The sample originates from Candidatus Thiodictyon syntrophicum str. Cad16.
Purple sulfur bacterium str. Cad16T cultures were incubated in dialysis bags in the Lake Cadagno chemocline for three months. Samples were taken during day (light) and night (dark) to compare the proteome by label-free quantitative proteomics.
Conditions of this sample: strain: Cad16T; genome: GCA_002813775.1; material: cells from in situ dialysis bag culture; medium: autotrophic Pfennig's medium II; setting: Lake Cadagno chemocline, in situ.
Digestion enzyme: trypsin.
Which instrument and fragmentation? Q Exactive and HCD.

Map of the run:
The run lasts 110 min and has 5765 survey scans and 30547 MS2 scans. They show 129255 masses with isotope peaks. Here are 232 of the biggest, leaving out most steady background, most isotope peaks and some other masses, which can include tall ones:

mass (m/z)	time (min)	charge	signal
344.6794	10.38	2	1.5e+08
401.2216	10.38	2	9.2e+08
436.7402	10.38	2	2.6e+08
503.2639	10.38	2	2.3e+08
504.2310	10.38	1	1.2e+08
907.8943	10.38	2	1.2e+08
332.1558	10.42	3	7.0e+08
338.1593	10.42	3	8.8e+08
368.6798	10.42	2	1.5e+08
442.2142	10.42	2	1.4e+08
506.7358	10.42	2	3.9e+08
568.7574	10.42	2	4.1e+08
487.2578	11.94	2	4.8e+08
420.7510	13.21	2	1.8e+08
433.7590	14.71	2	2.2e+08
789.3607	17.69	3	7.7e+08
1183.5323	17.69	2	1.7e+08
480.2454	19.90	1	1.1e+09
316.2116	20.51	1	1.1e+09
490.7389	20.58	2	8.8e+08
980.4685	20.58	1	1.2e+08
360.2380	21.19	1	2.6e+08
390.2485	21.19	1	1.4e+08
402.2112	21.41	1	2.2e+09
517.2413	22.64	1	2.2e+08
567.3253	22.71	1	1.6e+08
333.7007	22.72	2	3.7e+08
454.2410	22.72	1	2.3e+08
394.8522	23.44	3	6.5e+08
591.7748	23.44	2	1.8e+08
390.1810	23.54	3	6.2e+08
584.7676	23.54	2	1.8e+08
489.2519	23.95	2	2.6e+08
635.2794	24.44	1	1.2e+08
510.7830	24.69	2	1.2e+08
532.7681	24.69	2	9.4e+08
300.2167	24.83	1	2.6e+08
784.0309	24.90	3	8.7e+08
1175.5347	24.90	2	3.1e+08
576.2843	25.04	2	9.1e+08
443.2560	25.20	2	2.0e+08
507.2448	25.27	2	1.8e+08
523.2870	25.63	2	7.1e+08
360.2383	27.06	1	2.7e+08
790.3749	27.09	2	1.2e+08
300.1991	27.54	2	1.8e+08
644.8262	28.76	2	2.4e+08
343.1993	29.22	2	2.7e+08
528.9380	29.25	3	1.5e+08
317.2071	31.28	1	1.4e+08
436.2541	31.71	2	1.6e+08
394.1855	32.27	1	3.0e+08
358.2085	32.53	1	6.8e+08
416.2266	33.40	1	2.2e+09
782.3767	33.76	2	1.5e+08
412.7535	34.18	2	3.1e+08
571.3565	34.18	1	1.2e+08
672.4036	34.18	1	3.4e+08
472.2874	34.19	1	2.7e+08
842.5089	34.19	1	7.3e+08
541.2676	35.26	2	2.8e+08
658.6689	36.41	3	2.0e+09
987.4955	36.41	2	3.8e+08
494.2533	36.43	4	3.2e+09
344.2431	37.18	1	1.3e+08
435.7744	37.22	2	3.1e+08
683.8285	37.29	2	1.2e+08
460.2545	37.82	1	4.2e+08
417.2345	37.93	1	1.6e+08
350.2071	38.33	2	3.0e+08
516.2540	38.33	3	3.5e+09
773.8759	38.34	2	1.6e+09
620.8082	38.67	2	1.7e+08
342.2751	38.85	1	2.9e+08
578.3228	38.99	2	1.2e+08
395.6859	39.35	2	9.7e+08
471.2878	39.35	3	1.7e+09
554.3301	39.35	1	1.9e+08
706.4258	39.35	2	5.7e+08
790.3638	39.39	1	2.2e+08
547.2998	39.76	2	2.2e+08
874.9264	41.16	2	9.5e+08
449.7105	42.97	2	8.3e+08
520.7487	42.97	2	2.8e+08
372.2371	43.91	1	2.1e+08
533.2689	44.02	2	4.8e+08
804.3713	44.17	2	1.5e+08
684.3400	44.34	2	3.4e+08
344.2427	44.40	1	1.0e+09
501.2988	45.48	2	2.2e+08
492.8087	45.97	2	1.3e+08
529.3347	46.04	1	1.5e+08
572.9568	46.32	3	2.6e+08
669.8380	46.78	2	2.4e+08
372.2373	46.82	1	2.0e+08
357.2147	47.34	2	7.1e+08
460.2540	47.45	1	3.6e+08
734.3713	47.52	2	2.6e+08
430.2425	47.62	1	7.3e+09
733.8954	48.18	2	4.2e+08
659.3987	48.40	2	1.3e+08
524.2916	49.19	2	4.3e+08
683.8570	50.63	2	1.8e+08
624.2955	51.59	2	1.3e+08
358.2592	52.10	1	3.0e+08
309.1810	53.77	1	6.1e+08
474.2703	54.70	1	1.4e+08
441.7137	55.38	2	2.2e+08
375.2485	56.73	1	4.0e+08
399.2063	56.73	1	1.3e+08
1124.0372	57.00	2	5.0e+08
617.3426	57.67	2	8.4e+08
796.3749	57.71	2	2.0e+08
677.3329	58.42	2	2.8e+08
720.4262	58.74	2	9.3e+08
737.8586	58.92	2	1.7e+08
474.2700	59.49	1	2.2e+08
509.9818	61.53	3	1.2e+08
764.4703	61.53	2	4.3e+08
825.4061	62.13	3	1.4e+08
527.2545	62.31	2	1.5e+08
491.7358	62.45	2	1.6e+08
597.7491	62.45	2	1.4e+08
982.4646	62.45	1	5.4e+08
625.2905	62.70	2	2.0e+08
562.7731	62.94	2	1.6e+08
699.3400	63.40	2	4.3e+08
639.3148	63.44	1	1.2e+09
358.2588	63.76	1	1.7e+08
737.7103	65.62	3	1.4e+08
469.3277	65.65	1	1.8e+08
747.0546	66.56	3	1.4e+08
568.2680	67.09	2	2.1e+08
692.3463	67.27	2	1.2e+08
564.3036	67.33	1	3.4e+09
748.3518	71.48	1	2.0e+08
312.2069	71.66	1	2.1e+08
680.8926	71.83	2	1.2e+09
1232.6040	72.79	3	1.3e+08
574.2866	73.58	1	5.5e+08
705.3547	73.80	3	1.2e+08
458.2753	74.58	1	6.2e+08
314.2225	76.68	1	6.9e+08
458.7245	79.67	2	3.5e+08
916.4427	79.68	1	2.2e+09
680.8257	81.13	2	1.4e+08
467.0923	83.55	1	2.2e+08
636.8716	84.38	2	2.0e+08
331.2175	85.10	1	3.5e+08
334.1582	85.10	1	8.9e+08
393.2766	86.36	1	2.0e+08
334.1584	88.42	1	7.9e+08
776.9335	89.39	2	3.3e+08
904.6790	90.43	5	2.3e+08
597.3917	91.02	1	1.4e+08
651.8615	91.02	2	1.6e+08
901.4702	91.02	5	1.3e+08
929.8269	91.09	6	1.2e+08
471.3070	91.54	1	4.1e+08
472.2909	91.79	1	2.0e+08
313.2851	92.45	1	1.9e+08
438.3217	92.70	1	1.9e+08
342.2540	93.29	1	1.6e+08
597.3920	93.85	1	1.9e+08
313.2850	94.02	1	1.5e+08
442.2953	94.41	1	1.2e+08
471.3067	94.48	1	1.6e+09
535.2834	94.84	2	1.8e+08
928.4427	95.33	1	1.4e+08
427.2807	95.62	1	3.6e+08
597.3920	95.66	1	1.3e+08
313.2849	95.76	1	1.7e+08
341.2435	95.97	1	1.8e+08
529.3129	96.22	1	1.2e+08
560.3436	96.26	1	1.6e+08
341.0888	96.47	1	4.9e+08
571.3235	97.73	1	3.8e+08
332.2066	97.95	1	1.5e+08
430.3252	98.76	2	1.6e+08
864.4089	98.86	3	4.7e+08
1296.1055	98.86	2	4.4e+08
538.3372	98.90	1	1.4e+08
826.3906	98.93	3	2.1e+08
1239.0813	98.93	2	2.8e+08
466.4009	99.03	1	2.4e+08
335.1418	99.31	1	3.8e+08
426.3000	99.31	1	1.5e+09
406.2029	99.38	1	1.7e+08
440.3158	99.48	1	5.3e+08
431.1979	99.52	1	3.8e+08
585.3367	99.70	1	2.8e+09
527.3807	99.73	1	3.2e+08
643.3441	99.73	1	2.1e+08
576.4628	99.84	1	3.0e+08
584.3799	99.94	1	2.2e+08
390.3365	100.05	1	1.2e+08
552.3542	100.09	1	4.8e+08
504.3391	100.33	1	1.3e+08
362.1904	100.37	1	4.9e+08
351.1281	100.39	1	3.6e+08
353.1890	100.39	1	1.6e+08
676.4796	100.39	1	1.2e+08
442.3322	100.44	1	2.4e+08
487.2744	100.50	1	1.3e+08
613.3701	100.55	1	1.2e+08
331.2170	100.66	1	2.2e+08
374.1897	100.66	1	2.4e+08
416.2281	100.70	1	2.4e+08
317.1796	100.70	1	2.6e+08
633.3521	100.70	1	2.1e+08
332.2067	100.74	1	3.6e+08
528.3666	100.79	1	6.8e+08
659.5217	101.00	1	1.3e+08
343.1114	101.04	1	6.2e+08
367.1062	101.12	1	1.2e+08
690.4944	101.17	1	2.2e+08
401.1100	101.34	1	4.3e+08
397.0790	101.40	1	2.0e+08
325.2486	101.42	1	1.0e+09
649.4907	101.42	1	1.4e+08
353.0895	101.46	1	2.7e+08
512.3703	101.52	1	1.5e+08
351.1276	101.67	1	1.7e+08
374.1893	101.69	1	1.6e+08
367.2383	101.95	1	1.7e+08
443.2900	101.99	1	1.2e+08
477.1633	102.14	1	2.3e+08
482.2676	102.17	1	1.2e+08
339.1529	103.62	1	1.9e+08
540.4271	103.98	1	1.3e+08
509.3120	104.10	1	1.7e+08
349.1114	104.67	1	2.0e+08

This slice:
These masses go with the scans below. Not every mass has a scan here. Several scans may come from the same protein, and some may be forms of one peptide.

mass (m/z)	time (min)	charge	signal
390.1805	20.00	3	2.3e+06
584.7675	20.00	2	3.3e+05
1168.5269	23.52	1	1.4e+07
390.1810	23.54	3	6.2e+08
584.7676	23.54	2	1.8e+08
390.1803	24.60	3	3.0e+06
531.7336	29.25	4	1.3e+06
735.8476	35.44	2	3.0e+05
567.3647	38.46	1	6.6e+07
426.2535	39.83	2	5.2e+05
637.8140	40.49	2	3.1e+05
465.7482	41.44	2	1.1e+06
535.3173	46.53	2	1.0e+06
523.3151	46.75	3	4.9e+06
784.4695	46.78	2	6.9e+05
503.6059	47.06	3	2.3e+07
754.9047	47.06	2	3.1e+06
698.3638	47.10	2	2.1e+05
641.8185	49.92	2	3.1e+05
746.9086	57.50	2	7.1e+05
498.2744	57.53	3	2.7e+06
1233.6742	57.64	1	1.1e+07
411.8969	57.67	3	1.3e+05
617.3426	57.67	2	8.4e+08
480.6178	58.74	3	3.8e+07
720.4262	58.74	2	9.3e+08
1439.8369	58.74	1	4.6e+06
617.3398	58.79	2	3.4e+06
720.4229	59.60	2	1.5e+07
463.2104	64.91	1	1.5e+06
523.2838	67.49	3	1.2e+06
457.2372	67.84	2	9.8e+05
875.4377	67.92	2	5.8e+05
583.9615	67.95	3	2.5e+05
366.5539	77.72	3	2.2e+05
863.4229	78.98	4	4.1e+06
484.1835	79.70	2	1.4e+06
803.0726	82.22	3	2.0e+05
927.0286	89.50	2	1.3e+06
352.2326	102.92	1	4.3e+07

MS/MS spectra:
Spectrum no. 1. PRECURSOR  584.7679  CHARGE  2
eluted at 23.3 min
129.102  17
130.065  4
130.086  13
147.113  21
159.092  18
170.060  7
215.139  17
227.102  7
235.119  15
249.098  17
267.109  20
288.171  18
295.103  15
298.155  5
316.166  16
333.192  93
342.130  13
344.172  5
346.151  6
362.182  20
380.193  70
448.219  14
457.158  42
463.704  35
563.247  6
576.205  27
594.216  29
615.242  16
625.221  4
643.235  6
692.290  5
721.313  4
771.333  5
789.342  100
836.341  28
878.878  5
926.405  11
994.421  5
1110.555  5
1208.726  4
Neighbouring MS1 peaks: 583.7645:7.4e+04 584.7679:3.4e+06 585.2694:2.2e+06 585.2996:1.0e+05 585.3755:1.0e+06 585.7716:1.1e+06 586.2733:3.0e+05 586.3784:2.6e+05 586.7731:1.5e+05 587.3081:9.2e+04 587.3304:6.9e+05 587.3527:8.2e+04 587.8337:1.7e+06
Peptide: IEHPEDDWK
Confidence: 0.99
From: Light-harvesting protein (THSYN_31005, A0A2K8UIK7, Candidatus Thiodictyon)
Fragment matches: 789.342 -> y6 | 333.192 -> y2 | 380.193 -> b3 | 457.158 -> int. PEDD | 463.704 -> y7^2 | 836.341 -> b7 | 147.113 -> y1 | 362.182 -> b3-H2O | 267.109 -> int. EH | 159.092 -> immonium W | 249.098 -> int. EH-H2O | 215.139 -> a2 | 129.102 -> y1-H2O | 316.166 -> y2-NH3 | 235.119 -> int. HP | 448.219 -> y3 | 342.130 -> int. PED | 130.086 -> y1-NH3 | 926.405 -> y7 | 227.102 -> int. PE | 563.247 -> y4 | 643.235 -> int. PEDDW | 771.333 -> y6-H2O | 692.290 -> y5 | 721.313 -> b6

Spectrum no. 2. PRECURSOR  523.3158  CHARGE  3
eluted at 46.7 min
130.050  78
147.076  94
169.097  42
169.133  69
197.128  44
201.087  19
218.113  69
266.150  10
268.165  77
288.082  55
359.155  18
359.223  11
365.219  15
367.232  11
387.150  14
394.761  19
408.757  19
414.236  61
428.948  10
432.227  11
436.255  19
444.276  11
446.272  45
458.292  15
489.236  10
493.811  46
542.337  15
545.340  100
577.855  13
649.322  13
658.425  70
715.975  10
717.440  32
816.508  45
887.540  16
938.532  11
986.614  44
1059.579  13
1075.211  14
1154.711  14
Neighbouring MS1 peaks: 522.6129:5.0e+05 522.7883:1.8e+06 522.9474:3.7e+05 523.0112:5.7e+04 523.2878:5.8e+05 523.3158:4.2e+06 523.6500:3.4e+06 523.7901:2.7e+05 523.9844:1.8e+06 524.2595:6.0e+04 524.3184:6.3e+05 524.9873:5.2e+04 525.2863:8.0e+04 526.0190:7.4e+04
Peptide: KLHAPVAVVAPAPVAQ
Confidence: 0.99
From: Light-harvesting protein (THSYN_31005, A0A2K8UIK7, Candidatus Thiodictyon)
Fragment matches: 147.076 -> y1 | 130.050 -> y1-NH3 | 268.165 -> int. APV | 218.113 -> y2 | 169.133 -> int. PV-CO | 414.236 -> y4 | 493.811 -> b10^2 | 816.508 -> b8 | 986.614 -> b10 | 197.128 -> int. PV | 169.097 -> int. AP | 717.440 -> b7 | 201.087 -> y2-NH3 | 408.757 -> b8^2 | 436.255 -> int. PAPVA | 542.337 -> b11^2 | 365.219 -> int. PAPV | 458.292 -> b9^2 | 1154.711 -> b12 | 577.855 -> b12^2 | 367.232 -> int. PVAV | 359.223 -> b7^2 | 266.150 -> int. PAP

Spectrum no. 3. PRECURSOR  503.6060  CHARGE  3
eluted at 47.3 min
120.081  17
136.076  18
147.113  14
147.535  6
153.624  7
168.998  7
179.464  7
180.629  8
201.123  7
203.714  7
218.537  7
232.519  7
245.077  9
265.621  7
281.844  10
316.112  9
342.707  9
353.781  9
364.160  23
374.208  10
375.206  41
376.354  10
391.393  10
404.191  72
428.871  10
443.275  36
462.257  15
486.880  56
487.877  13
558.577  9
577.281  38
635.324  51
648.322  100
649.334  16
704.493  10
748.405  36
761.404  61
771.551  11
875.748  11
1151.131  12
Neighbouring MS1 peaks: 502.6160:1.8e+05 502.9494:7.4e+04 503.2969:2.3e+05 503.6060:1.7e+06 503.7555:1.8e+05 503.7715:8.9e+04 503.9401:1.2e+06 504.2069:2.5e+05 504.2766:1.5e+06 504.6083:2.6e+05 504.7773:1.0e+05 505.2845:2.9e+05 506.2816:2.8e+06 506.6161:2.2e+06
Peptide: M(+15.99)KVPYLLADESVK
Confidence: 0.99
From: Light-harvesting protein (THSYN_31005, A0A2K8UIK7, Candidatus Thiodictyon)
Fragment matches: 648.322 -> y6 | 761.404 -> y7 | 635.324 -> b5 | 375.206 -> b3 | 577.281 -> y5 | 748.405 -> b6 | 136.076 -> immonium Y | 462.257 -> y4 | 147.113 -> y1 | 374.208 -> int. PYL | 245.077 -> int. DE | 316.112 -> int. ADE

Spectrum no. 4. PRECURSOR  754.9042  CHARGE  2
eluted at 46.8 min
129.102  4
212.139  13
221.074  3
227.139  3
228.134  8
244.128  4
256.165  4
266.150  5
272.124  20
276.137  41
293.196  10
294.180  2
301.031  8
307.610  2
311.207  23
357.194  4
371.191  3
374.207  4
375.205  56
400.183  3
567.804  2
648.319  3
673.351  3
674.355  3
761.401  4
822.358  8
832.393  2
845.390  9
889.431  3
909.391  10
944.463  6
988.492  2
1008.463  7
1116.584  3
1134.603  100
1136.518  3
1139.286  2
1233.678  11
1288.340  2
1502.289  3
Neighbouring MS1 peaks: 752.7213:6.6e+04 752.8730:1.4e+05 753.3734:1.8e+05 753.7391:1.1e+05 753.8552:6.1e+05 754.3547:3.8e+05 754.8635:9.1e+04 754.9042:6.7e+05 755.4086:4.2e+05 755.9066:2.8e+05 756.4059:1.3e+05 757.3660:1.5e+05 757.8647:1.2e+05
Same neutral mass as scan 3, at another charge. Recurring here: that scan's b3, y6 and y7.
Peptide: M(+15.99)KVPYLLADESVK
Confidence: 0.90
From: Light-harvesting protein (THSYN_31005, A0A2K8UIK7, Candidatus Thiodictyon)
Fragment matches: 1134.603 -> y10 | 375.205 -> b3 | 276.137 -> b2 | 311.207 -> b3-CH4SO | 212.139 -> b2-CH4SO | 1233.678 -> y11 | 357.194 -> b3-H2O | 129.102 -> y1-H2O | 374.207 -> int. PYL | 761.401 -> y7 | 1116.584 -> y10-H2O | 673.351 -> int. PYLLAD | 648.319 -> y6 | 567.804 -> y10^2
Probable second peptide in the scan: DGVVQVSPNM(+15.99)MTGR, charge 2, m/z 753.85; its peaks: 272.124 -> b3 | 371.191 -> b4 | 822.358 -> y7 | 909.391 -> y8 | 1008.463 -> y9 | 1136.518 -> y10

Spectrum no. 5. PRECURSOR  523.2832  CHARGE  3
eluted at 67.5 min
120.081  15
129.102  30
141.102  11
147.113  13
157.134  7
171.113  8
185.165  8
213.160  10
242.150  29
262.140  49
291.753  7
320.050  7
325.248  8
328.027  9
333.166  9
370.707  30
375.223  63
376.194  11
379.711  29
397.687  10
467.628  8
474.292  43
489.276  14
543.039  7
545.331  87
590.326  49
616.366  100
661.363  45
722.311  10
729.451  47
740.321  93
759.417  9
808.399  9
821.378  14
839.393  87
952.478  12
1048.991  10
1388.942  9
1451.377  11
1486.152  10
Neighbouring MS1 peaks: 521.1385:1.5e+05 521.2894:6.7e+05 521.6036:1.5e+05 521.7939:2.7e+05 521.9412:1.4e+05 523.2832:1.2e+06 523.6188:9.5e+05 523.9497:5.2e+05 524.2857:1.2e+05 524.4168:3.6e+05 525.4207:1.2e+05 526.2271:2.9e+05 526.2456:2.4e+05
Peptide: GSLHTDEVLAAVLDK
Confidence: 0.99
From: Enoyl-CoA hydratase (THSYN_30760, A0A2K8UIC4, Candidatus Thiodictyon)
Fragment matches: 616.366 -> y6 | 740.321 -> b7 | 545.331 -> y5 | 839.393 -> b8 | 375.223 -> y3 | 262.140 -> y2 | 729.451 -> y7 | 474.292 -> y4 | 129.102 -> y1-H2O | 242.150 -> int. AAV | 821.378 -> b8-H2O | 147.113 -> y1 | 952.478 -> b9 | 722.311 -> b7-H2O | 213.160 -> int. VL | 171.113 -> int. AV | 185.165 -> int. VL-CO

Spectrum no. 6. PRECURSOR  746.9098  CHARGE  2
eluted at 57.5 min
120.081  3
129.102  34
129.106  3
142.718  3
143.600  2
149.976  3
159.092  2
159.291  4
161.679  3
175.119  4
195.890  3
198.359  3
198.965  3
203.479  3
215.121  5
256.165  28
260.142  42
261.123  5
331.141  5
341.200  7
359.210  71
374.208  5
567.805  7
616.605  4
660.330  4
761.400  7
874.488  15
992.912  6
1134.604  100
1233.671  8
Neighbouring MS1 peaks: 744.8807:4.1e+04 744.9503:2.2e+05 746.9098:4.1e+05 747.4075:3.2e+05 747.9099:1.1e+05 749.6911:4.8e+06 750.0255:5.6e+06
Compared with scan 4, this peptide measures about 15.99 Da lighter. Shared peaks include that scan's y7, y10, y10^2 and y11. Moved by the same mass: scan 4's b2 to 260.142, b3 to 359.210.
Peptide: MKVPYLLADESVK
Confidence: 0.90
From: Light-harvesting protein (THSYN_31005, A0A2K8UIK7, Candidatus Thiodictyon)
Fragment matches: 1134.604 -> y10 | 359.210 -> b3 | 260.142 -> b2 | 129.102 -> y1-H2O | 874.488 -> y8 | 1233.671 -> y11 | 567.805 -> y10^2 | 341.200 -> b3-H2O | 761.400 -> y7 | 261.123 -> int. PY | 374.208 -> int. PYL

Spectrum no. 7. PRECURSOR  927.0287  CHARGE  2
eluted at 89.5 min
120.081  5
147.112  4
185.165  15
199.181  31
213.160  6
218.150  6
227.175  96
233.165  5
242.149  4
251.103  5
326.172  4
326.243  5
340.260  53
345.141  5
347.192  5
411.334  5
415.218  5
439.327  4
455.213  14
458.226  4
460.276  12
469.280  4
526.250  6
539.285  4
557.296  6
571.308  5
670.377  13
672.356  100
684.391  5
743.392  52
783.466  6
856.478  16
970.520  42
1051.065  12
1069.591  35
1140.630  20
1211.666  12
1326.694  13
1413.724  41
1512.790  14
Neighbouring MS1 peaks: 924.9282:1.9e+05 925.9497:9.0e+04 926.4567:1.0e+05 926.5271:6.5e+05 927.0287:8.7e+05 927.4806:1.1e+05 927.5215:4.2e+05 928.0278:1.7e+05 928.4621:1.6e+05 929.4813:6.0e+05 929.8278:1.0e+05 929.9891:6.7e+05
Peptide: LLLVSDAAVNIAPDLEAK with an M+1 precursor
Confidence: 0.99
From: Enoyl-CoA hydratase (THSYN_30760, A0A2K8UIC4, Candidatus Thiodictyon)
Fragment matches: 672.356 -> y6 | 227.175 -> b2 | 340.260 -> b3 | 743.392 -> y7 | 970.520 -> y9 | 1413.724 -> y14 | 1069.591 -> y10 | 199.181 -> a2 | 1140.630 -> y11 | 856.478 -> y8 | 185.165 -> int. LV-CO | 455.213 -> int. PDLE | 1512.790 -> y15 | 1326.694 -> y13 | 1211.666 -> y12 | 460.276 -> y4 | 213.160 -> int. LV | 218.150 -> y2 | 526.250 -> int. PDLEA | 783.466 -> b8 | 557.296 -> y5-H2O | 326.243 -> int. LLV | 345.141 -> int. SDAA | 347.192 -> y3 | 411.334 -> a4 | 415.218 -> int. LVSD | 242.149 -> int. AAV | 326.172 -> int. PDL | 147.112 -> y1 | 439.327 -> b4

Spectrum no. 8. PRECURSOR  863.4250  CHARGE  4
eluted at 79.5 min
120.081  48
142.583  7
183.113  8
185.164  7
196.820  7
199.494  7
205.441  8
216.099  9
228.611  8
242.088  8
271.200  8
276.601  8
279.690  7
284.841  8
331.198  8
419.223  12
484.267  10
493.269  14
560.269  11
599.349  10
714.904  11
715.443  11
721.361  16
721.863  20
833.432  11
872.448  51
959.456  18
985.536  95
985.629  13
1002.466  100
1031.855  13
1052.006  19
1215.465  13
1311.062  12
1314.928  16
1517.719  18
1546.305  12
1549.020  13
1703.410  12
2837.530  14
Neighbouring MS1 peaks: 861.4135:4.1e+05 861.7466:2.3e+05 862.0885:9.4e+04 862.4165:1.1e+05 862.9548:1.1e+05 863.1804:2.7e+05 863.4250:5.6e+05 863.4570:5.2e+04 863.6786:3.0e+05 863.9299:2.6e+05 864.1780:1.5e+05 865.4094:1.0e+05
Peptide: TLTRDDVALFSQVSGDLNPTHTDEAYALGSGAK with an M+1 precursor
Confidence: 0.55
Other contenders: TLTRDDVALFSQ(+0.98)VSGDLNPTHTDEAYALGSGAK (0.05)
From: Enoyl-CoA hydratase (THSYN_30760, A0A2K8UIC4, Candidatus Thiodictyon), if the peptide is right
Fragment matches (top candidate): 1002.466 -> y20^2 | 985.536 -> b9 | 872.448 -> b8 | 120.081 -> immonium F | 1052.006 -> y21^2 | 1517.719 -> y15 | 493.269 -> b9^2 | 419.223 -> y5 | 484.267 -> b9-H2O^2 | 216.099 -> int. SQ

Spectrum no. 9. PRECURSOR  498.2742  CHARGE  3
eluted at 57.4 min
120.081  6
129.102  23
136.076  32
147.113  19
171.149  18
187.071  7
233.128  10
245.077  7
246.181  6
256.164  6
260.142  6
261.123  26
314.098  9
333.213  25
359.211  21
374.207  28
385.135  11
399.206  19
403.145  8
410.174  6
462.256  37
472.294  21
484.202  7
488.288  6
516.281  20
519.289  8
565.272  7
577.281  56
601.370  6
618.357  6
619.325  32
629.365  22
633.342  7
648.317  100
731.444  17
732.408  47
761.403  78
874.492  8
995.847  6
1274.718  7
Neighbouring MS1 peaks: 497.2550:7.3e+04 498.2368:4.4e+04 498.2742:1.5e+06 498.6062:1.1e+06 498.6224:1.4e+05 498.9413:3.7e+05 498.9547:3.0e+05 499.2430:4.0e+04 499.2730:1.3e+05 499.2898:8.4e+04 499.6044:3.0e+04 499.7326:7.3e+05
Same neutral mass as scan 6, in a different charge state and at about the same time. Shared peaks include that scan's b2, b3, y7 and y8.
Peptide: MKVPYLLADESVK
Confidence: 0.99
From: Light-harvesting protein (THSYN_31005, A0A2K8UIK7, Candidatus Thiodictyon)
Fragment matches: 648.317 -> y6 | 761.403 -> y7 | 577.281 -> y5 | 732.408 -> b6 | 462.256 -> y4 | 136.076 -> immonium Y | 619.325 -> b5 | 374.207 -> int. PYL | 261.123 -> int. PY | 333.213 -> y3 | 129.102 -> y1-H2O | 359.211 -> b3 | 516.281 -> b9^2 | 147.113 -> y1 | 233.128 -> int. PY-CO | 874.492 -> y8 | 403.145 -> int. ADES | 187.071 -> int. AD | 245.077 -> int. DE | 246.181 -> y2 | 488.288 -> int. KVPY | 260.142 -> b2

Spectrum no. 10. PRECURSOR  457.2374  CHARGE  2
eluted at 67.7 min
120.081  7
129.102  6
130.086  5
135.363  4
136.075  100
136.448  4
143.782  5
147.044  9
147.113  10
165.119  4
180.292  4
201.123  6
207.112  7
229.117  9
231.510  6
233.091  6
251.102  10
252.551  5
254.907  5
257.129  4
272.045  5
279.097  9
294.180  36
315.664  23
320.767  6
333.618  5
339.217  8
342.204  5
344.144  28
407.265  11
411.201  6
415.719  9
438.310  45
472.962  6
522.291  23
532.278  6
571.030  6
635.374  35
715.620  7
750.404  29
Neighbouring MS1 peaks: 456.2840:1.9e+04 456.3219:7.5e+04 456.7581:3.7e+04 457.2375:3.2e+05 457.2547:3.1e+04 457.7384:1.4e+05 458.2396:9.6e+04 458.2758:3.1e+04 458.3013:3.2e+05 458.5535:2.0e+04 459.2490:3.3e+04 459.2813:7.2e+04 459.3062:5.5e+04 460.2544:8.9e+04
Peptide: YDIDLFK
Confidence: 0.99
From: NADH-quinone oxidoreductase subunit I (nuoI, A0A2K8UF98, Candidatus Thiodictyon)
Fragment matches: 136.075 -> immonium Y | 294.180 -> y2 | 635.374 -> y5 | 750.404 -> y6 | 344.144 -> int. DID | 522.291 -> y4 | 407.265 -> y3 | 147.113 -> y1 | 251.102 -> a2 | 279.097 -> b2 | 229.117 -> int. DI | 120.081 -> immonium F | 129.102 -> y1-H2O | 201.123 -> int. DI-CO | 342.204 -> int. IDL | 130.086 -> y1-NH3

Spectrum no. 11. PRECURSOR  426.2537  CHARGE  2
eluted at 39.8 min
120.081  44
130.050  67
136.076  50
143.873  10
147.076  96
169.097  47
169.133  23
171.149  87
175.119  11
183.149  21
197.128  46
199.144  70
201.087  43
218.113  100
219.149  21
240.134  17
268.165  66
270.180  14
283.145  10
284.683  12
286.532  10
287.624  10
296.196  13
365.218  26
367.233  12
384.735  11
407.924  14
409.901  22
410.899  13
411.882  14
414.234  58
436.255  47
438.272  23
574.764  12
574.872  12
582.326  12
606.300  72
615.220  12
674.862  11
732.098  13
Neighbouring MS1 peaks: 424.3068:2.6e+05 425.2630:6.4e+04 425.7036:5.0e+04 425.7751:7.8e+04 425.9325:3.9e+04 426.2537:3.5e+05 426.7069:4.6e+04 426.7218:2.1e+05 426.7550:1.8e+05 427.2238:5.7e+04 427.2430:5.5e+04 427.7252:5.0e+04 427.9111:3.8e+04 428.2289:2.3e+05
Compared with scan 2, this peptide measures about 716.43 Da lighter. The peaks in common include that scan's y1, y2 and y4. Shifted by that mass: that scan's b10 to 270.180 (b3 here), b12 to 438.272 (b5 here).
Peptide: VVAPAPVAQ
Confidence: 0.99
From: Light-harvesting protein (THSYN_31005, A0A2K8UIK7, Candidatus Thiodictyon)
Fragment matches: 218.113 -> y2 | 147.076 -> y1 | 171.149 -> a2 | 199.144 -> b2 | 130.050 -> y1-NH3 | 268.165 -> int. VAP | 414.234 -> y4 | 436.255 -> int. PAPVA | 169.097 -> int. AP | 197.128 -> int. PV | 201.087 -> y2-NH3 | 365.218 -> int. PAPV | 169.133 -> int. PV-CO | 438.272 -> b5 | 240.134 -> int. APA | 270.180 -> b3 | 582.326 -> y6 | 367.233 -> b4

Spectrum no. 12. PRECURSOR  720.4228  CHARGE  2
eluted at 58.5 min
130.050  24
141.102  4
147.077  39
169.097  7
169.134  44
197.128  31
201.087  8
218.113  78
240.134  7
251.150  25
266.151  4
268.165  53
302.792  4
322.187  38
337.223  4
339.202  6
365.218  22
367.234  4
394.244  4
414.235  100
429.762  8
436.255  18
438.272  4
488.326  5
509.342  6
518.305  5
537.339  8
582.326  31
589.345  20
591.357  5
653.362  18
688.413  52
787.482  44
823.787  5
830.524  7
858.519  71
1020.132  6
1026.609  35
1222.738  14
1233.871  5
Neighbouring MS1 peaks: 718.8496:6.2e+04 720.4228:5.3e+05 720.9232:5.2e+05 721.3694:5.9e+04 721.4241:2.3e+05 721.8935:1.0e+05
Relative to scan 2, the neutral mass is about 128.09 Da lighter. Recurring here: scan 2's y1, y2 and y4. Shifted by that mass, divided by the ion's charge: scan 2's b7 to 589.345 (b6 here), b8 to 688.413 (b7 here), b9^2 to 394.244 (b8^2 here), b10 to 858.519 (b9 here), b10^2 to 429.762 (b9^2 here).
Peptide: LHAPVAVVAPAPVAQ
Confidence: 0.99
From: Light-harvesting protein (THSYN_31005, A0A2K8UIK7, Candidatus Thiodictyon)
Fragment matches: 414.235 -> y4 | 218.113 -> y2 | 858.519 -> b9 | 268.165 -> int. APV | 688.413 -> b7 | 169.134 -> int. PV-CO | 787.482 -> b8 | 147.077 -> y1 | 322.187 -> b3 | 1026.609 -> b11 | 197.128 -> int. PV | 582.326 -> y6 | 251.150 -> b2 | 130.050 -> y1-NH3 | 365.218 -> int. PAPV | 589.345 -> b6 | 436.255 -> int. PAPVA | 653.362 -> y7 | 1222.738 -> b13 | 429.762 -> b9^2 | 537.339 -> int. PVAVVA | 201.087 -> y2-NH3 | 169.097 -> int. AP | 830.524 -> a9 | 240.134 -> int. APA | 339.202 -> int. APVA | 518.305 -> b5 | 367.234 -> int. PVAV | 141.102 -> int. AP-CO | 394.244 -> b8^2 | 266.151 -> int. PAP

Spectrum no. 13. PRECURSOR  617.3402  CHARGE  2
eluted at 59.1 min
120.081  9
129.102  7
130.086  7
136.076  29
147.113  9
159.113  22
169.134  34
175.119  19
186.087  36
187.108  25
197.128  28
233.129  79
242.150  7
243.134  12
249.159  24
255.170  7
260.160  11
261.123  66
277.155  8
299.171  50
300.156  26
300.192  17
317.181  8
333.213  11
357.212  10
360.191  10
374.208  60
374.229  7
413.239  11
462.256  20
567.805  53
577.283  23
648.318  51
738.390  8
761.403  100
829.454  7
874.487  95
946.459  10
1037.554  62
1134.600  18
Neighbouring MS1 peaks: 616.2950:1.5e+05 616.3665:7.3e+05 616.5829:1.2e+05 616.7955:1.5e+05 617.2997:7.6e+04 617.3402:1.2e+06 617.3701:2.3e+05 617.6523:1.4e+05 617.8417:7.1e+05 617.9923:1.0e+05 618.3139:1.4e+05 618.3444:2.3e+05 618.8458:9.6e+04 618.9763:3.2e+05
Relative to scan 9, this peptide measures about 259.13 Da lighter. The peaks in common include that scan's y1, y3, y4, y5, y6, y7 and y8. Shifted by that mass: that scan's b5 to 360.191 (b3 here).
Peptide: VPYLLADESVK
Confidence: 0.99
From: Light-harvesting protein (THSYN_31005, A0A2K8UIK7, Candidatus Thiodictyon)
Fragment matches: 761.403 -> y7 | 874.487 -> y8 | 233.129 -> int. PY-CO | 261.123 -> int. PY | 1037.554 -> y9 | 374.208 -> int. PYL | 567.805 -> y10^2 | 648.318 -> y6 | 169.134 -> a2 | 136.076 -> immonium Y | 197.128 -> b2 | 300.156 -> int. LAD | 187.108 -> int. SV | 249.159 -> int. YL-CO | 577.283 -> y5 | 159.113 -> int. SV-CO | 462.256 -> y4 | 1134.600 -> y10 | 333.213 -> y3 | 413.239 -> int. LLAD | 360.191 -> b3 | 147.113 -> y1 | 277.155 -> int. YL | 129.102 -> y1-H2O | 130.086 -> y1-NH3

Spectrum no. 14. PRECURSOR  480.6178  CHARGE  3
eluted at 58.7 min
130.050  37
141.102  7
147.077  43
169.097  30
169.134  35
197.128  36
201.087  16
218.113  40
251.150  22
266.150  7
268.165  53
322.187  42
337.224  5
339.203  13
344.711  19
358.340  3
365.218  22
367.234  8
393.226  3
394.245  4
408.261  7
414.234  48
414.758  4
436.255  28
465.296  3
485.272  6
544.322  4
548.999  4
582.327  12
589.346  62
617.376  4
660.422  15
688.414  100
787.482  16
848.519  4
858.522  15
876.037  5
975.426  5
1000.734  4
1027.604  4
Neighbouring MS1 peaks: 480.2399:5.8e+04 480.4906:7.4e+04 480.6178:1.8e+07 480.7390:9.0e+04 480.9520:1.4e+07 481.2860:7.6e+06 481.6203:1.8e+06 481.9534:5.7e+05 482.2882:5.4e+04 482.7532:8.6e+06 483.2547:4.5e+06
The same neutral mass as scan 12, in a different charge state and at about the same time. Recurring here: that scan's b7, b8, b8^2, b9, y1, y2, y4 and y6.
Peptide: LHAPVAVVAPAPVAQ
Confidence: 0.99
From: Light-harvesting protein (THSYN_31005, A0A2K8UIK7, Candidatus Thiodictyon)
Fragment matches: 688.414 -> b7 | 589.346 -> b6 | 268.165 -> int. APV | 414.234 -> y4 | 147.077 -> y1 | 322.187 -> b3 | 218.113 -> y2 | 130.050 -> y1-NH3 | 197.128 -> int. PV | 169.134 -> int. PV-CO | 169.097 -> int. AP | 436.255 -> int. PAPVA | 365.218 -> int. PAPV | 251.150 -> b2 | 344.711 -> b7^2 | 787.482 -> b8 | 201.087 -> y2-NH3 | 858.522 -> b9 | 660.422 -> a7 | 339.203 -> int. APVA | 582.327 -> y6 | 367.234 -> int. PVAV | 141.102 -> int. AP-CO | 266.150 -> int. PAP | 485.272 -> y5 | 394.245 -> b8^2

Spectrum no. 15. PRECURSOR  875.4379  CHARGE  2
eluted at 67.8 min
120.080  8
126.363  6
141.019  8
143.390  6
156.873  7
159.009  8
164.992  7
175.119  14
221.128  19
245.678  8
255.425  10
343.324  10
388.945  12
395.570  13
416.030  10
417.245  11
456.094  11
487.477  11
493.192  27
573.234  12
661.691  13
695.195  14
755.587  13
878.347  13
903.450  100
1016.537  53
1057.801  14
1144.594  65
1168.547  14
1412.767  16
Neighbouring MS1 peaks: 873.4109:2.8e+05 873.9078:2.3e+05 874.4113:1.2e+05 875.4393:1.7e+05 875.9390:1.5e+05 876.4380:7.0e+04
Peptide: TFDEIQIGQTAELER
Confidence: 0.90
From: Enoyl-CoA hydratase (THSYN_30760, A0A2K8UIC4, Candidatus Thiodictyon)
Fragment matches: 903.450 -> y8 | 1144.594 -> y10 | 1016.537 -> y9 | 493.192 -> b4 | 221.128 -> a2 | 175.119 -> y1 | 417.245 -> y3 | 120.080 -> immonium F

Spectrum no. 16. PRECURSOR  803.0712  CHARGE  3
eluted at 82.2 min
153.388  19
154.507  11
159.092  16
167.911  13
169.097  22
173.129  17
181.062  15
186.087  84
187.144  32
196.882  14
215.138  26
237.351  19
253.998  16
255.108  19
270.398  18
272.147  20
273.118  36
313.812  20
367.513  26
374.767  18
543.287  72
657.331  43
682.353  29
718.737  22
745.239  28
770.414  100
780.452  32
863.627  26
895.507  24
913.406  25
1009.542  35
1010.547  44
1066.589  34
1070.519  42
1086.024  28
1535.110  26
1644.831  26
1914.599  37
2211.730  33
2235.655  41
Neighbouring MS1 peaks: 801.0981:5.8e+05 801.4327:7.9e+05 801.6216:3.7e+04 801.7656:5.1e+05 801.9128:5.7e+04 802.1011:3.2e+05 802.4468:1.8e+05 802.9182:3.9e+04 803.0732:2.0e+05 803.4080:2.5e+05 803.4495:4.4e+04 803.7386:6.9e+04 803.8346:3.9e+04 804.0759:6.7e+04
Peptide: GQIQGGVLDGPLAMDNAINPEAAR
Confidence: 0.60
From: Enoyl-CoA hydratase (THSYN_30760, A0A2K8UIC4, Candidatus Thiodictyon), if the peptide is right
Fragment matches: 770.414 -> y7 | 186.087 -> b2 | 543.287 -> y5 | 657.331 -> y6 | 1070.519 -> y10 | 272.147 -> y5^2

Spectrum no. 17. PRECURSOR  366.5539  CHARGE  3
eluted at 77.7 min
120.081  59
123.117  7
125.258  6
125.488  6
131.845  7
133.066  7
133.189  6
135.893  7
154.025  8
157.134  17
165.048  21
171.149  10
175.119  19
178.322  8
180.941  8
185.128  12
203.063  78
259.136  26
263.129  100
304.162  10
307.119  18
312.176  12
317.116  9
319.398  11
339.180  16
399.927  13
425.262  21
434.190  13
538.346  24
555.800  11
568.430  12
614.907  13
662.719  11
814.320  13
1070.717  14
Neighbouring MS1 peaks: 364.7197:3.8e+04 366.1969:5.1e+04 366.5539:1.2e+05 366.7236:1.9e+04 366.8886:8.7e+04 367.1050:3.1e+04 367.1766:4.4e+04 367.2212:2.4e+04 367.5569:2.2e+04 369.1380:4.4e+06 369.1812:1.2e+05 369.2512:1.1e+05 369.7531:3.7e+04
Peptide: ALFDLLIHR
Confidence: 0.90
From: DUF349 domain-containing protein (THSYN_25440, A0A2K8UEI5, Candidatus Thiodictyon)
Fragment matches: 120.081 -> immonium F | 538.346 -> y4 | 425.262 -> y3 | 175.119 -> y1 | 157.134 -> a2 | 312.176 -> y2 | 185.128 -> b2

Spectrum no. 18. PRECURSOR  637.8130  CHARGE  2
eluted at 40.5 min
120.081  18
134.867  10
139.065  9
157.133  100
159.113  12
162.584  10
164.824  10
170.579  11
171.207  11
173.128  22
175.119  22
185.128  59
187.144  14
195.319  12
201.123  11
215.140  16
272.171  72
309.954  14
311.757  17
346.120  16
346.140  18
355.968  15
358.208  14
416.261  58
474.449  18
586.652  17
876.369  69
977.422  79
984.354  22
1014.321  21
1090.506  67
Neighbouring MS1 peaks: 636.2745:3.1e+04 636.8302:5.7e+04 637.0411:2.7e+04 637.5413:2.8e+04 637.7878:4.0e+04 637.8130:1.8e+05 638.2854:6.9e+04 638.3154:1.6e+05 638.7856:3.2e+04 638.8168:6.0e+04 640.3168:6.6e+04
Peptide: AILTDDDDAAVR
Confidence: 0.90
From: DUF349 domain-containing protein (THSYN_25440, A0A2K8UEI5, Candidatus Thiodictyon)
Fragment matches: 157.133 -> a2 | 977.422 -> y9 | 876.369 -> y8 | 1090.506 -> y10 | 185.128 -> b2 | 416.261 -> y4 | 175.119 -> y1 | 215.140 -> int. LT | 187.144 -> int. LT-CO

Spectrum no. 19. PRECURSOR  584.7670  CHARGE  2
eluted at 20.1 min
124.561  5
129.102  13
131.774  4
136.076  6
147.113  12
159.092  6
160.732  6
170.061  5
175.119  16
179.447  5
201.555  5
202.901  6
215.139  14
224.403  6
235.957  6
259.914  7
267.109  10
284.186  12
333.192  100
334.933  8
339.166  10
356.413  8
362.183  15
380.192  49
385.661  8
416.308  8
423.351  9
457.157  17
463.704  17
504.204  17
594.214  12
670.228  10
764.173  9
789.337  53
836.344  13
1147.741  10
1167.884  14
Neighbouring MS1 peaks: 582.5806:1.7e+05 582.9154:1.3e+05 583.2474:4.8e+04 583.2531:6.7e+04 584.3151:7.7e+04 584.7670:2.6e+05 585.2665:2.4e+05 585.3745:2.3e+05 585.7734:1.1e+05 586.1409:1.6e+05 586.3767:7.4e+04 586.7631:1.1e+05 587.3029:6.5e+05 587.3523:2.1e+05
Same precursor as scan 1, but 3 min earlier. Shared peaks include scan 1's b3, b7, y1, y2, y6 and y7^2.
Peptide: IEHPEDDWK
Confidence: 0.99
From: Light-harvesting protein (THSYN_31005, A0A2K8UIK7, Candidatus Thiodictyon)
Fragment matches: 333.192 -> y2 | 789.337 -> y6 | 380.192 -> b3 | 463.704 -> y7^2 | 457.157 -> int. PEDD | 362.183 -> b3-H2O | 215.139 -> a2 | 836.344 -> b7 | 129.102 -> y1-H2O | 147.113 -> y1 | 267.109 -> int. EH | 159.092 -> immonium W

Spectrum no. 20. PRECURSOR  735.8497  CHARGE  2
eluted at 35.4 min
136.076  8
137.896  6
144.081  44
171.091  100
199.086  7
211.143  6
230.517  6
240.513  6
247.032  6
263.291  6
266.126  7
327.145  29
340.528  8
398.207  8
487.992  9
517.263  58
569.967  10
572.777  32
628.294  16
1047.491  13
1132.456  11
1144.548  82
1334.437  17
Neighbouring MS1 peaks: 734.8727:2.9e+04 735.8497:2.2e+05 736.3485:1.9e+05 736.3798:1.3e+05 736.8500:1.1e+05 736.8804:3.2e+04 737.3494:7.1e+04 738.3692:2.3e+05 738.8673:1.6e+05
Peptide: no peptide assigned

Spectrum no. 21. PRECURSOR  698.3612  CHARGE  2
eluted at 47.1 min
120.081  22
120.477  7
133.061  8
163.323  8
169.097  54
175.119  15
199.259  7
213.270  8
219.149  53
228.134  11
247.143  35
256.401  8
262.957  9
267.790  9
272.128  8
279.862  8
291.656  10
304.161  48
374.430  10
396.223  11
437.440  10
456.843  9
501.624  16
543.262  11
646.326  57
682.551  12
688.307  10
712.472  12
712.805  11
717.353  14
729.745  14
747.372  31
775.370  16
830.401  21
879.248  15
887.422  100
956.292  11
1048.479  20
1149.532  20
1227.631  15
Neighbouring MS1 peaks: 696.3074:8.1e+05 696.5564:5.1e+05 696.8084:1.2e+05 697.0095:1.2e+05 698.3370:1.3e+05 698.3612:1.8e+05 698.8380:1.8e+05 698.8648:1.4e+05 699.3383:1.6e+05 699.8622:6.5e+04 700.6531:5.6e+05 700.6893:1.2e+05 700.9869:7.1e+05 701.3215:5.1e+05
Peptide: unidentified

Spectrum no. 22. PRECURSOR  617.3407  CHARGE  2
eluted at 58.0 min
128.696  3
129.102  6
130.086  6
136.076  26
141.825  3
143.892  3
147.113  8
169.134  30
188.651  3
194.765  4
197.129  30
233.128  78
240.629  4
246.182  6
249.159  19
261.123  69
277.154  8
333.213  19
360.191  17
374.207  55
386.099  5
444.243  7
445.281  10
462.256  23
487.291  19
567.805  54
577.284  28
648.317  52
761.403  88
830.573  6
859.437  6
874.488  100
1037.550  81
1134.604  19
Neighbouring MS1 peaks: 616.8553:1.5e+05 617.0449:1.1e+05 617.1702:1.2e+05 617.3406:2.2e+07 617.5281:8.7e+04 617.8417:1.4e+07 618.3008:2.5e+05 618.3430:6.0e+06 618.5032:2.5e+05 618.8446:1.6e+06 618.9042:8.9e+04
Same precursor as scan 13. The peaks in common include that scan's y4, y5, y6, y7, y8, y9, y10 and y10^2.
Peptide: VPYLLADESVK
Confidence: 0.99
From: Light-harvesting protein (THSYN_31005, A0A2K8UIK7, Candidatus Thiodictyon)
Fragment matches: 874.488 -> y8 | 761.403 -> y7 | 1037.550 -> y9 | 233.128 -> int. PY-CO | 261.123 -> int. PY | 374.207 -> int. PYL | 567.805 -> y10^2 | 648.317 -> y6 | 169.134 -> a2 | 197.129 -> b2 | 577.284 -> y5 | 136.076 -> immonium Y | 462.256 -> y4 | 249.159 -> int. YL-CO | 487.291 -> int. PYLL | 1134.604 -> y10 | 333.213 -> y3 | 360.191 -> b3 | 277.154 -> int. YL | 147.113 -> y1 | 444.243 -> y4-H2O | 129.102 -> y1-H2O | 130.086 -> y1-NH3 | 246.182 -> y2

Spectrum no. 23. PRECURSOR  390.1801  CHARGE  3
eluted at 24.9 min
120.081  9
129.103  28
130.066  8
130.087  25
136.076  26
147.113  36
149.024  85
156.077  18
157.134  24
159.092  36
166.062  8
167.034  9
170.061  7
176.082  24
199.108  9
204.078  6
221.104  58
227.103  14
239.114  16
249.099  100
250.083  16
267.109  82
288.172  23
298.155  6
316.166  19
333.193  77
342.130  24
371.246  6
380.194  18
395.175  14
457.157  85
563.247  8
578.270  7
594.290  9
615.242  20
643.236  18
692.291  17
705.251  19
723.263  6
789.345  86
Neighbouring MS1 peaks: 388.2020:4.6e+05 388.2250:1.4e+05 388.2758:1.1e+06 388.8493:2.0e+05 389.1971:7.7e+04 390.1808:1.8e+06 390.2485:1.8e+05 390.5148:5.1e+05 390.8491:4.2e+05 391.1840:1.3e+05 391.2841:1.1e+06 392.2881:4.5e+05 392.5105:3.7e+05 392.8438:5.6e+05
Same neutral mass as scan 19, in a different charge state, but 5 min later. The peaks in common include that scan's b3, y1, y2 and y6.
Peptide: IEHPEDDWK
Confidence: 0.99
From: Light-harvesting protein (THSYN_31005, A0A2K8UIK7, Candidatus Thiodictyon)
Fragment matches: 789.345 -> y6 | 457.157 -> int. PEDD | 333.193 -> y2 | 159.092 -> immonium W | 147.113 -> y1 | 129.103 -> y1-H2O | 130.087 -> y1-NH3 | 342.130 -> int. PED | 316.166 -> y2-NH3 | 643.236 -> int. PEDDW | 380.194 -> b3 | 692.291 -> y5 | 395.175 -> y6^2 | 563.247 -> y4

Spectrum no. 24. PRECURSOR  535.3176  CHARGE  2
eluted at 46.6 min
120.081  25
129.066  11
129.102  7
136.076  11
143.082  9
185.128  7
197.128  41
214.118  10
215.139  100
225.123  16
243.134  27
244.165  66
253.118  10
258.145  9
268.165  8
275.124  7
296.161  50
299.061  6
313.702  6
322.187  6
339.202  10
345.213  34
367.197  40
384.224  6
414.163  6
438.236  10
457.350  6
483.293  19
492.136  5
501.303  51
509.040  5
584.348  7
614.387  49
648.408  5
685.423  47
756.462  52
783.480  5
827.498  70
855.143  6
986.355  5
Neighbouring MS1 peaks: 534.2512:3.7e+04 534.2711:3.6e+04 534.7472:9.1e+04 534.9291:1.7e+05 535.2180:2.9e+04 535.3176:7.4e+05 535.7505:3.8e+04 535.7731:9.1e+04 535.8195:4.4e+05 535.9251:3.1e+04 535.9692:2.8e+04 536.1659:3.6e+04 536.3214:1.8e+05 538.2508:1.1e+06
Peptide: EIAAALGVTPK
Confidence: 0.99
From: DNA-binding response regulator (THSYN_10170, A0A2K8U6T6, Candidatus Thiodictyon)
Fragment matches: 215.139 -> a2 | 827.498 -> y9 | 244.165 -> y2 | 756.462 -> y8 | 501.303 -> y5 | 296.161 -> b3-H2O | 614.387 -> y6 | 685.423 -> y7 | 367.197 -> b4-H2O | 345.213 -> y3 | 243.134 -> b2 | 483.293 -> y5-H2O | 225.123 -> b2-H2O | 214.118 -> int. AAA | 438.236 -> b5-H2O | 143.082 -> int. AA | 258.145 -> int. GVT | 185.128 -> int. IA | 129.102 -> y1-H2O

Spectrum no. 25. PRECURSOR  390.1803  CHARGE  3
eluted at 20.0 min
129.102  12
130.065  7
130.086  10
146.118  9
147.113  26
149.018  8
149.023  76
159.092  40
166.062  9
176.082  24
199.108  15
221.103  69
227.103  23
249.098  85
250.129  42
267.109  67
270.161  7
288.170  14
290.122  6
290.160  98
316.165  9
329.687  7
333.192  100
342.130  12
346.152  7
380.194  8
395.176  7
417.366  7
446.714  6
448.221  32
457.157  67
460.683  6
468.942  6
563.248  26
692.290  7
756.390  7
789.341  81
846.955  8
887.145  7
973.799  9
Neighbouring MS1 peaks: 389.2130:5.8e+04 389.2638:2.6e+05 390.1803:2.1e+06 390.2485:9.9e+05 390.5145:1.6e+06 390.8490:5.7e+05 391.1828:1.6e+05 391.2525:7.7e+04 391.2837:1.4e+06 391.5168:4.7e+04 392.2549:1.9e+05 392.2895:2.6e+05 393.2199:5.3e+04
Same neutral mass as scan 19, at another charge and at about the same time. Shared peaks include scan 19's b3, y1, y2 and y6.
Peptide: IEHPEDDWK
Confidence: 0.99
From: Light-harvesting protein (THSYN_31005, A0A2K8UIK7, Candidatus Thiodictyon)
Fragment matches: 333.192 -> y2 | 789.341 -> y6 | 457.157 -> int. PEDD | 159.092 -> immonium W | 448.221 -> y3 | 563.248 -> y4 | 147.113 -> y1 | 342.130 -> int. PED | 129.102 -> y1-H2O | 130.086 -> y1-NH3 | 316.165 -> y2-NH3 | 380.194 -> b3 | 692.290 -> y5 | 395.176 -> y6^2

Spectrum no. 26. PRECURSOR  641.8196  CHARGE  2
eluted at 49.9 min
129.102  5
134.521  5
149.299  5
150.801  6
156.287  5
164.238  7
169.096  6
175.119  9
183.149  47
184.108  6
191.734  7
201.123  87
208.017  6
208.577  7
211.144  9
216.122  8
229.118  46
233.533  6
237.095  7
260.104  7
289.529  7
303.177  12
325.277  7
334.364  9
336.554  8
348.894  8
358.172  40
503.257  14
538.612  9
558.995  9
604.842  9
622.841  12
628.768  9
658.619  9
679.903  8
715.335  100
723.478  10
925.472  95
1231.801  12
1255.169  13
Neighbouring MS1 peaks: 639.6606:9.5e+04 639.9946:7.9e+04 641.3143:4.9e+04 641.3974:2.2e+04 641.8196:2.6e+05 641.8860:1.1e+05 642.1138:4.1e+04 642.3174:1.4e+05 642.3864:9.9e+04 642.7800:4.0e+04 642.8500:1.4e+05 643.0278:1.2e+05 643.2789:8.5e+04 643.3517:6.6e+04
Peptide: DLEPLPDAEQR
Confidence: 0.99
From: DUF349 domain-containing protein (THSYN_25440, A0A2K8UEI5, Candidatus Thiodictyon)
Fragment matches: 715.335 -> y6 | 925.472 -> y8 | 201.123 -> a2 | 183.149 -> int. PL-CO | 229.118 -> b2 | 358.172 -> y6^2 | 503.257 -> y4 | 303.177 -> y2 | 211.144 -> int. PL | 175.119 -> y1

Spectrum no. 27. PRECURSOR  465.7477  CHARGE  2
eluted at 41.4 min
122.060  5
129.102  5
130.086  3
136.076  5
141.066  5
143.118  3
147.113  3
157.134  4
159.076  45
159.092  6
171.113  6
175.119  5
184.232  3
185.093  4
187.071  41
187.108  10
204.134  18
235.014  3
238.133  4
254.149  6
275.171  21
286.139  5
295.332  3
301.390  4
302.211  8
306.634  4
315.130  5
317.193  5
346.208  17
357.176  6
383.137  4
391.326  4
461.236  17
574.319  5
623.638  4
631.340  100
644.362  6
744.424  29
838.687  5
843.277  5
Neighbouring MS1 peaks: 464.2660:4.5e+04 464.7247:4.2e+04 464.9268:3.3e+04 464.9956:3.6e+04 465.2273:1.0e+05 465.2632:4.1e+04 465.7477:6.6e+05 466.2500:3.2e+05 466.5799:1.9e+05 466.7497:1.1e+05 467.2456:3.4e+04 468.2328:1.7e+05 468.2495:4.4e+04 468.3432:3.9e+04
Peptide: DALGLDAAGK
Confidence: 0.90
Fragment matches: 631.340 -> y7 | 159.076 -> a2 | 187.071 -> b2 | 744.424 -> y8 | 275.171 -> y3 | 204.134 -> y2 | 346.208 -> y4 | 461.236 -> y5 | 187.108 -> y2-NH3 | 171.113 -> int. LG | 357.176 -> b4 | 286.139 -> int. GLD | 574.319 -> y6 | 315.130 -> int. DAAG | 129.102 -> y1-H2O | 147.113 -> y1 | 143.118 -> int. LG-CO | 130.086 -> y1-NH3

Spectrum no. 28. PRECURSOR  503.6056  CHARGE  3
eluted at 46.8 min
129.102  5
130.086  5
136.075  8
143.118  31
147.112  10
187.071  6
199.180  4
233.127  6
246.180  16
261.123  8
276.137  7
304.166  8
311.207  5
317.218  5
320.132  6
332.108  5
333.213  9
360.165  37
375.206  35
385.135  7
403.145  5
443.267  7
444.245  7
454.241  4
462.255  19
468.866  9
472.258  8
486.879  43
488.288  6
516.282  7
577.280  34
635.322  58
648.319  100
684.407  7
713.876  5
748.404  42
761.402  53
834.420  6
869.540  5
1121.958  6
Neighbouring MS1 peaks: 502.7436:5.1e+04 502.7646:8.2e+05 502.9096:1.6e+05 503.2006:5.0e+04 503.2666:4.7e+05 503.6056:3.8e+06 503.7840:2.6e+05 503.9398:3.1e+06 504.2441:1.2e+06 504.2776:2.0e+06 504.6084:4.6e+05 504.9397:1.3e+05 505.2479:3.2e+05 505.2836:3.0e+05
The same neutral mass as scan 4, in a different charge state and at about the same time. Shared peaks include scan 4's b2, b3, y6 and y7.
Peptide: M(+15.99)KVPYLLADESVK
Confidence: 0.99
From: Light-harvesting protein (THSYN_31005, A0A2K8UIK7, Candidatus Thiodictyon)
Fragment matches: 648.319 -> y6 | 635.322 -> b5 | 761.402 -> y7 | 748.404 -> b6 | 375.206 -> b3 | 577.280 -> y5 | 462.255 -> y4 | 246.180 -> y2 | 147.112 -> y1 | 333.213 -> y3 | 472.258 -> b4 | 136.075 -> immonium Y | 261.123 -> int. PY | 276.137 -> b2 | 684.407 -> b6-CH4SO | 444.245 -> y4-H2O | 233.127 -> int. PY-CO | 488.288 -> int. KVPY | 187.071 -> int. AD | 403.145 -> int. ADES | 332.108 -> int. DES | 129.102 -> y1-H2O | 130.086 -> y1-NH3 | 311.207 -> b3-CH4SO

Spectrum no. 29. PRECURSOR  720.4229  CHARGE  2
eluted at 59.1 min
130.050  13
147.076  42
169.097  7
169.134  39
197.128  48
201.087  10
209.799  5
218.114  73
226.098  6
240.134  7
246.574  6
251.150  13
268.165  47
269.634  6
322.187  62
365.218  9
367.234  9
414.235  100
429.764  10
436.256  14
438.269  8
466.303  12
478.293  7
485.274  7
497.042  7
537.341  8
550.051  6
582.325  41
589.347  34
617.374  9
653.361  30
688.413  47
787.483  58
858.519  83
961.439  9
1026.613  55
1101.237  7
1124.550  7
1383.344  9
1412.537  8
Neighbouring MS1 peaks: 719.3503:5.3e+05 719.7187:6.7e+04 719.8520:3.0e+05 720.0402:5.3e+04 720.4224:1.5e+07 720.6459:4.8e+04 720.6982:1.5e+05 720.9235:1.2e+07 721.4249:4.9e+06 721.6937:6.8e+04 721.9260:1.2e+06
The same precursor as scan 12. Recurring here: that scan's b9, b9^2, b11, y1, y2, y4, y6 and y7.
Peptide: LHAPVAVVAPAPVAQ
Confidence: 0.99
From: Light-harvesting protein (THSYN_31005, A0A2K8UIK7, Candidatus Thiodictyon)
Fragment matches: 414.235 -> y4 | 858.519 -> b9 | 218.114 -> y2 | 322.187 -> b3 | 787.483 -> b8 | 1026.613 -> b11 | 197.128 -> int. PV | 268.165 -> int. APV | 688.413 -> b7 | 147.076 -> y1 | 582.325 -> y6 | 169.134 -> int. PV-CO | 589.347 -> b6 | 653.361 -> y7 | 436.256 -> int. PAPVA | 130.050 -> y1-NH3 | 251.150 -> b2 | 466.303 -> int. PVAVV | 429.764 -> b9^2 | 201.087 -> y2-NH3 | 365.218 -> int. PAPV | 367.234 -> int. PVAV | 537.341 -> int. PVAVVA | 485.274 -> y5 | 240.134 -> int. APA | 478.293 -> b10^2 | 169.097 -> int. AP

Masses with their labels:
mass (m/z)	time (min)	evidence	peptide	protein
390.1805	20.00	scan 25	IEHPEDDWK	Light-harvesting protein (A0A2K8UIK7)
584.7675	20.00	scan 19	IEHPEDDWK	Light-harvesting protein (A0A2K8UIK7)
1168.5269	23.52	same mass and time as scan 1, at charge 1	IEHPEDDWK	Light-harvesting protein (A0A2K8UIK7)
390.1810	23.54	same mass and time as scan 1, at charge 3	IEHPEDDWK	Light-harvesting protein (A0A2K8UIK7)
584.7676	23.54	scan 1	IEHPEDDWK	Light-harvesting protein (A0A2K8UIK7)
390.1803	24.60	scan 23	IEHPEDDWK	Light-harvesting protein (A0A2K8UIK7)
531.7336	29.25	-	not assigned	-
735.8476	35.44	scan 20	not assigned	-
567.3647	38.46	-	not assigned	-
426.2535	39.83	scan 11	VVAPAPVAQ	Light-harvesting protein (A0A2K8UIK7)
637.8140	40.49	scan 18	AILTDDDDAAVR	DUF349 domain-containing protein (A0A2K8UEI5)
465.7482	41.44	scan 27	DALGLDAAGK	-
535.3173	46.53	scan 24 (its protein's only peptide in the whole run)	EIAAALGVTPK	DNA-binding response regulator (A0A2K8U6T6) (rests on one peptide)
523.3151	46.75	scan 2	KLHAPVAVVAPAPVAQ	Light-harvesting protein (A0A2K8UIK7)
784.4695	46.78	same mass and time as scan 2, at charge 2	KLHAPVAVVAPAPVAQ	Light-harvesting protein (A0A2K8UIK7)
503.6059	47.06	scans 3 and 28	M(+15.99)KVPYLLADESVK	Light-harvesting protein (A0A2K8UIK7)
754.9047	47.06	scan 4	M(+15.99)KVPYLLADESVK	Light-harvesting protein (A0A2K8UIK7)
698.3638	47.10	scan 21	not assigned	-
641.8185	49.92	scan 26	DLEPLPDAEQR	DUF349 domain-containing protein (A0A2K8UEI5)
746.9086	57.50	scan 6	MKVPYLLADESVK	Light-harvesting protein (A0A2K8UIK7)
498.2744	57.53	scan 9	MKVPYLLADESVK	Light-harvesting protein (A0A2K8UIK7)
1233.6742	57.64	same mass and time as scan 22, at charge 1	VPYLLADESVK	Light-harvesting protein (A0A2K8UIK7)
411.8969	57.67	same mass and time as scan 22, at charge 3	VPYLLADESVK	Light-harvesting protein (A0A2K8UIK7)
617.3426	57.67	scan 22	VPYLLADESVK	Light-harvesting protein (A0A2K8UIK7)
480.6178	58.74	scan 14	LHAPVAVVAPAPVAQ	Light-harvesting protein (A0A2K8UIK7)
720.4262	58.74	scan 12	LHAPVAVVAPAPVAQ	Light-harvesting protein (A0A2K8UIK7)
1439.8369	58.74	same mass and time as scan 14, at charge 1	LHAPVAVVAPAPVAQ	Light-harvesting protein (A0A2K8UIK7)
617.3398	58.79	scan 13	VPYLLADESVK	Light-harvesting protein (A0A2K8UIK7)
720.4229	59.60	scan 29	LHAPVAVVAPAPVAQ	Light-harvesting protein (A0A2K8UIK7)
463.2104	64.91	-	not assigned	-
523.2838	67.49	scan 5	GSLHTDEVLAAVLDK	Enoyl-CoA hydratase (A0A2K8UIC4)
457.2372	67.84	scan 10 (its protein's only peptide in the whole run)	YDIDLFK	nuoI (rests on one peptide)
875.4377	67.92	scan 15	TFDEIQIGQTAELER	Enoyl-CoA hydratase (A0A2K8UIC4)
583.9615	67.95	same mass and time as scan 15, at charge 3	TFDEIQIGQTAELER	Enoyl-CoA hydratase (A0A2K8UIC4)
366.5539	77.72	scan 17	ALFDLLIHR	DUF349 domain-containing protein (A0A2K8UEI5)
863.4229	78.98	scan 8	TLTRDDVALFSQVSGDLNPTHTDEAYALGSGAK with an M+1 precursor (uncertain)	Enoyl-CoA hydratase (A0A2K8UIC4), if the peptide is right
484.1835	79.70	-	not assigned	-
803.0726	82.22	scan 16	GQIQGGVLDGPLAMDNAINPEAAR (uncertain)	Enoyl-CoA hydratase (A0A2K8UIC4), if the peptide is right
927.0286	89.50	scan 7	LLLVSDAAVNIAPDLEAK with an M+1 precursor	Enoyl-CoA hydratase (A0A2K8UIC4)
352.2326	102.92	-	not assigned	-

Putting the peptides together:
- Scans 1, 2, 3, 4, 6, 9, 11, 12, 13, 14, 19, 22, 23, 25, 28 and 29: 6 peptides of Light-harvesting protein (THSYN_31005, A0A2K8UIK7, Candidatus Thiodictyon). These scans cover residues 1-22 and 65-80 of its 80 residues.
- Scans 5, 7 and 15: 3 peptides of Enoyl-CoA hydratase (THSYN_30760, A0A2K8UIC4, Candidatus Thiodictyon). These scans cover residues 10-24, 256-270 and 294-311 of its 476 residues. Scans 8 and 16 may belong here too.
- Scans 17, 18 and 26: 3 peptides of DUF349 domain-containing protein (THSYN_25440, A0A2K8UEI5, Candidatus Thiodictyon). These scans cover residues 51-62, 302-312 and 790-798 of its 963 residues.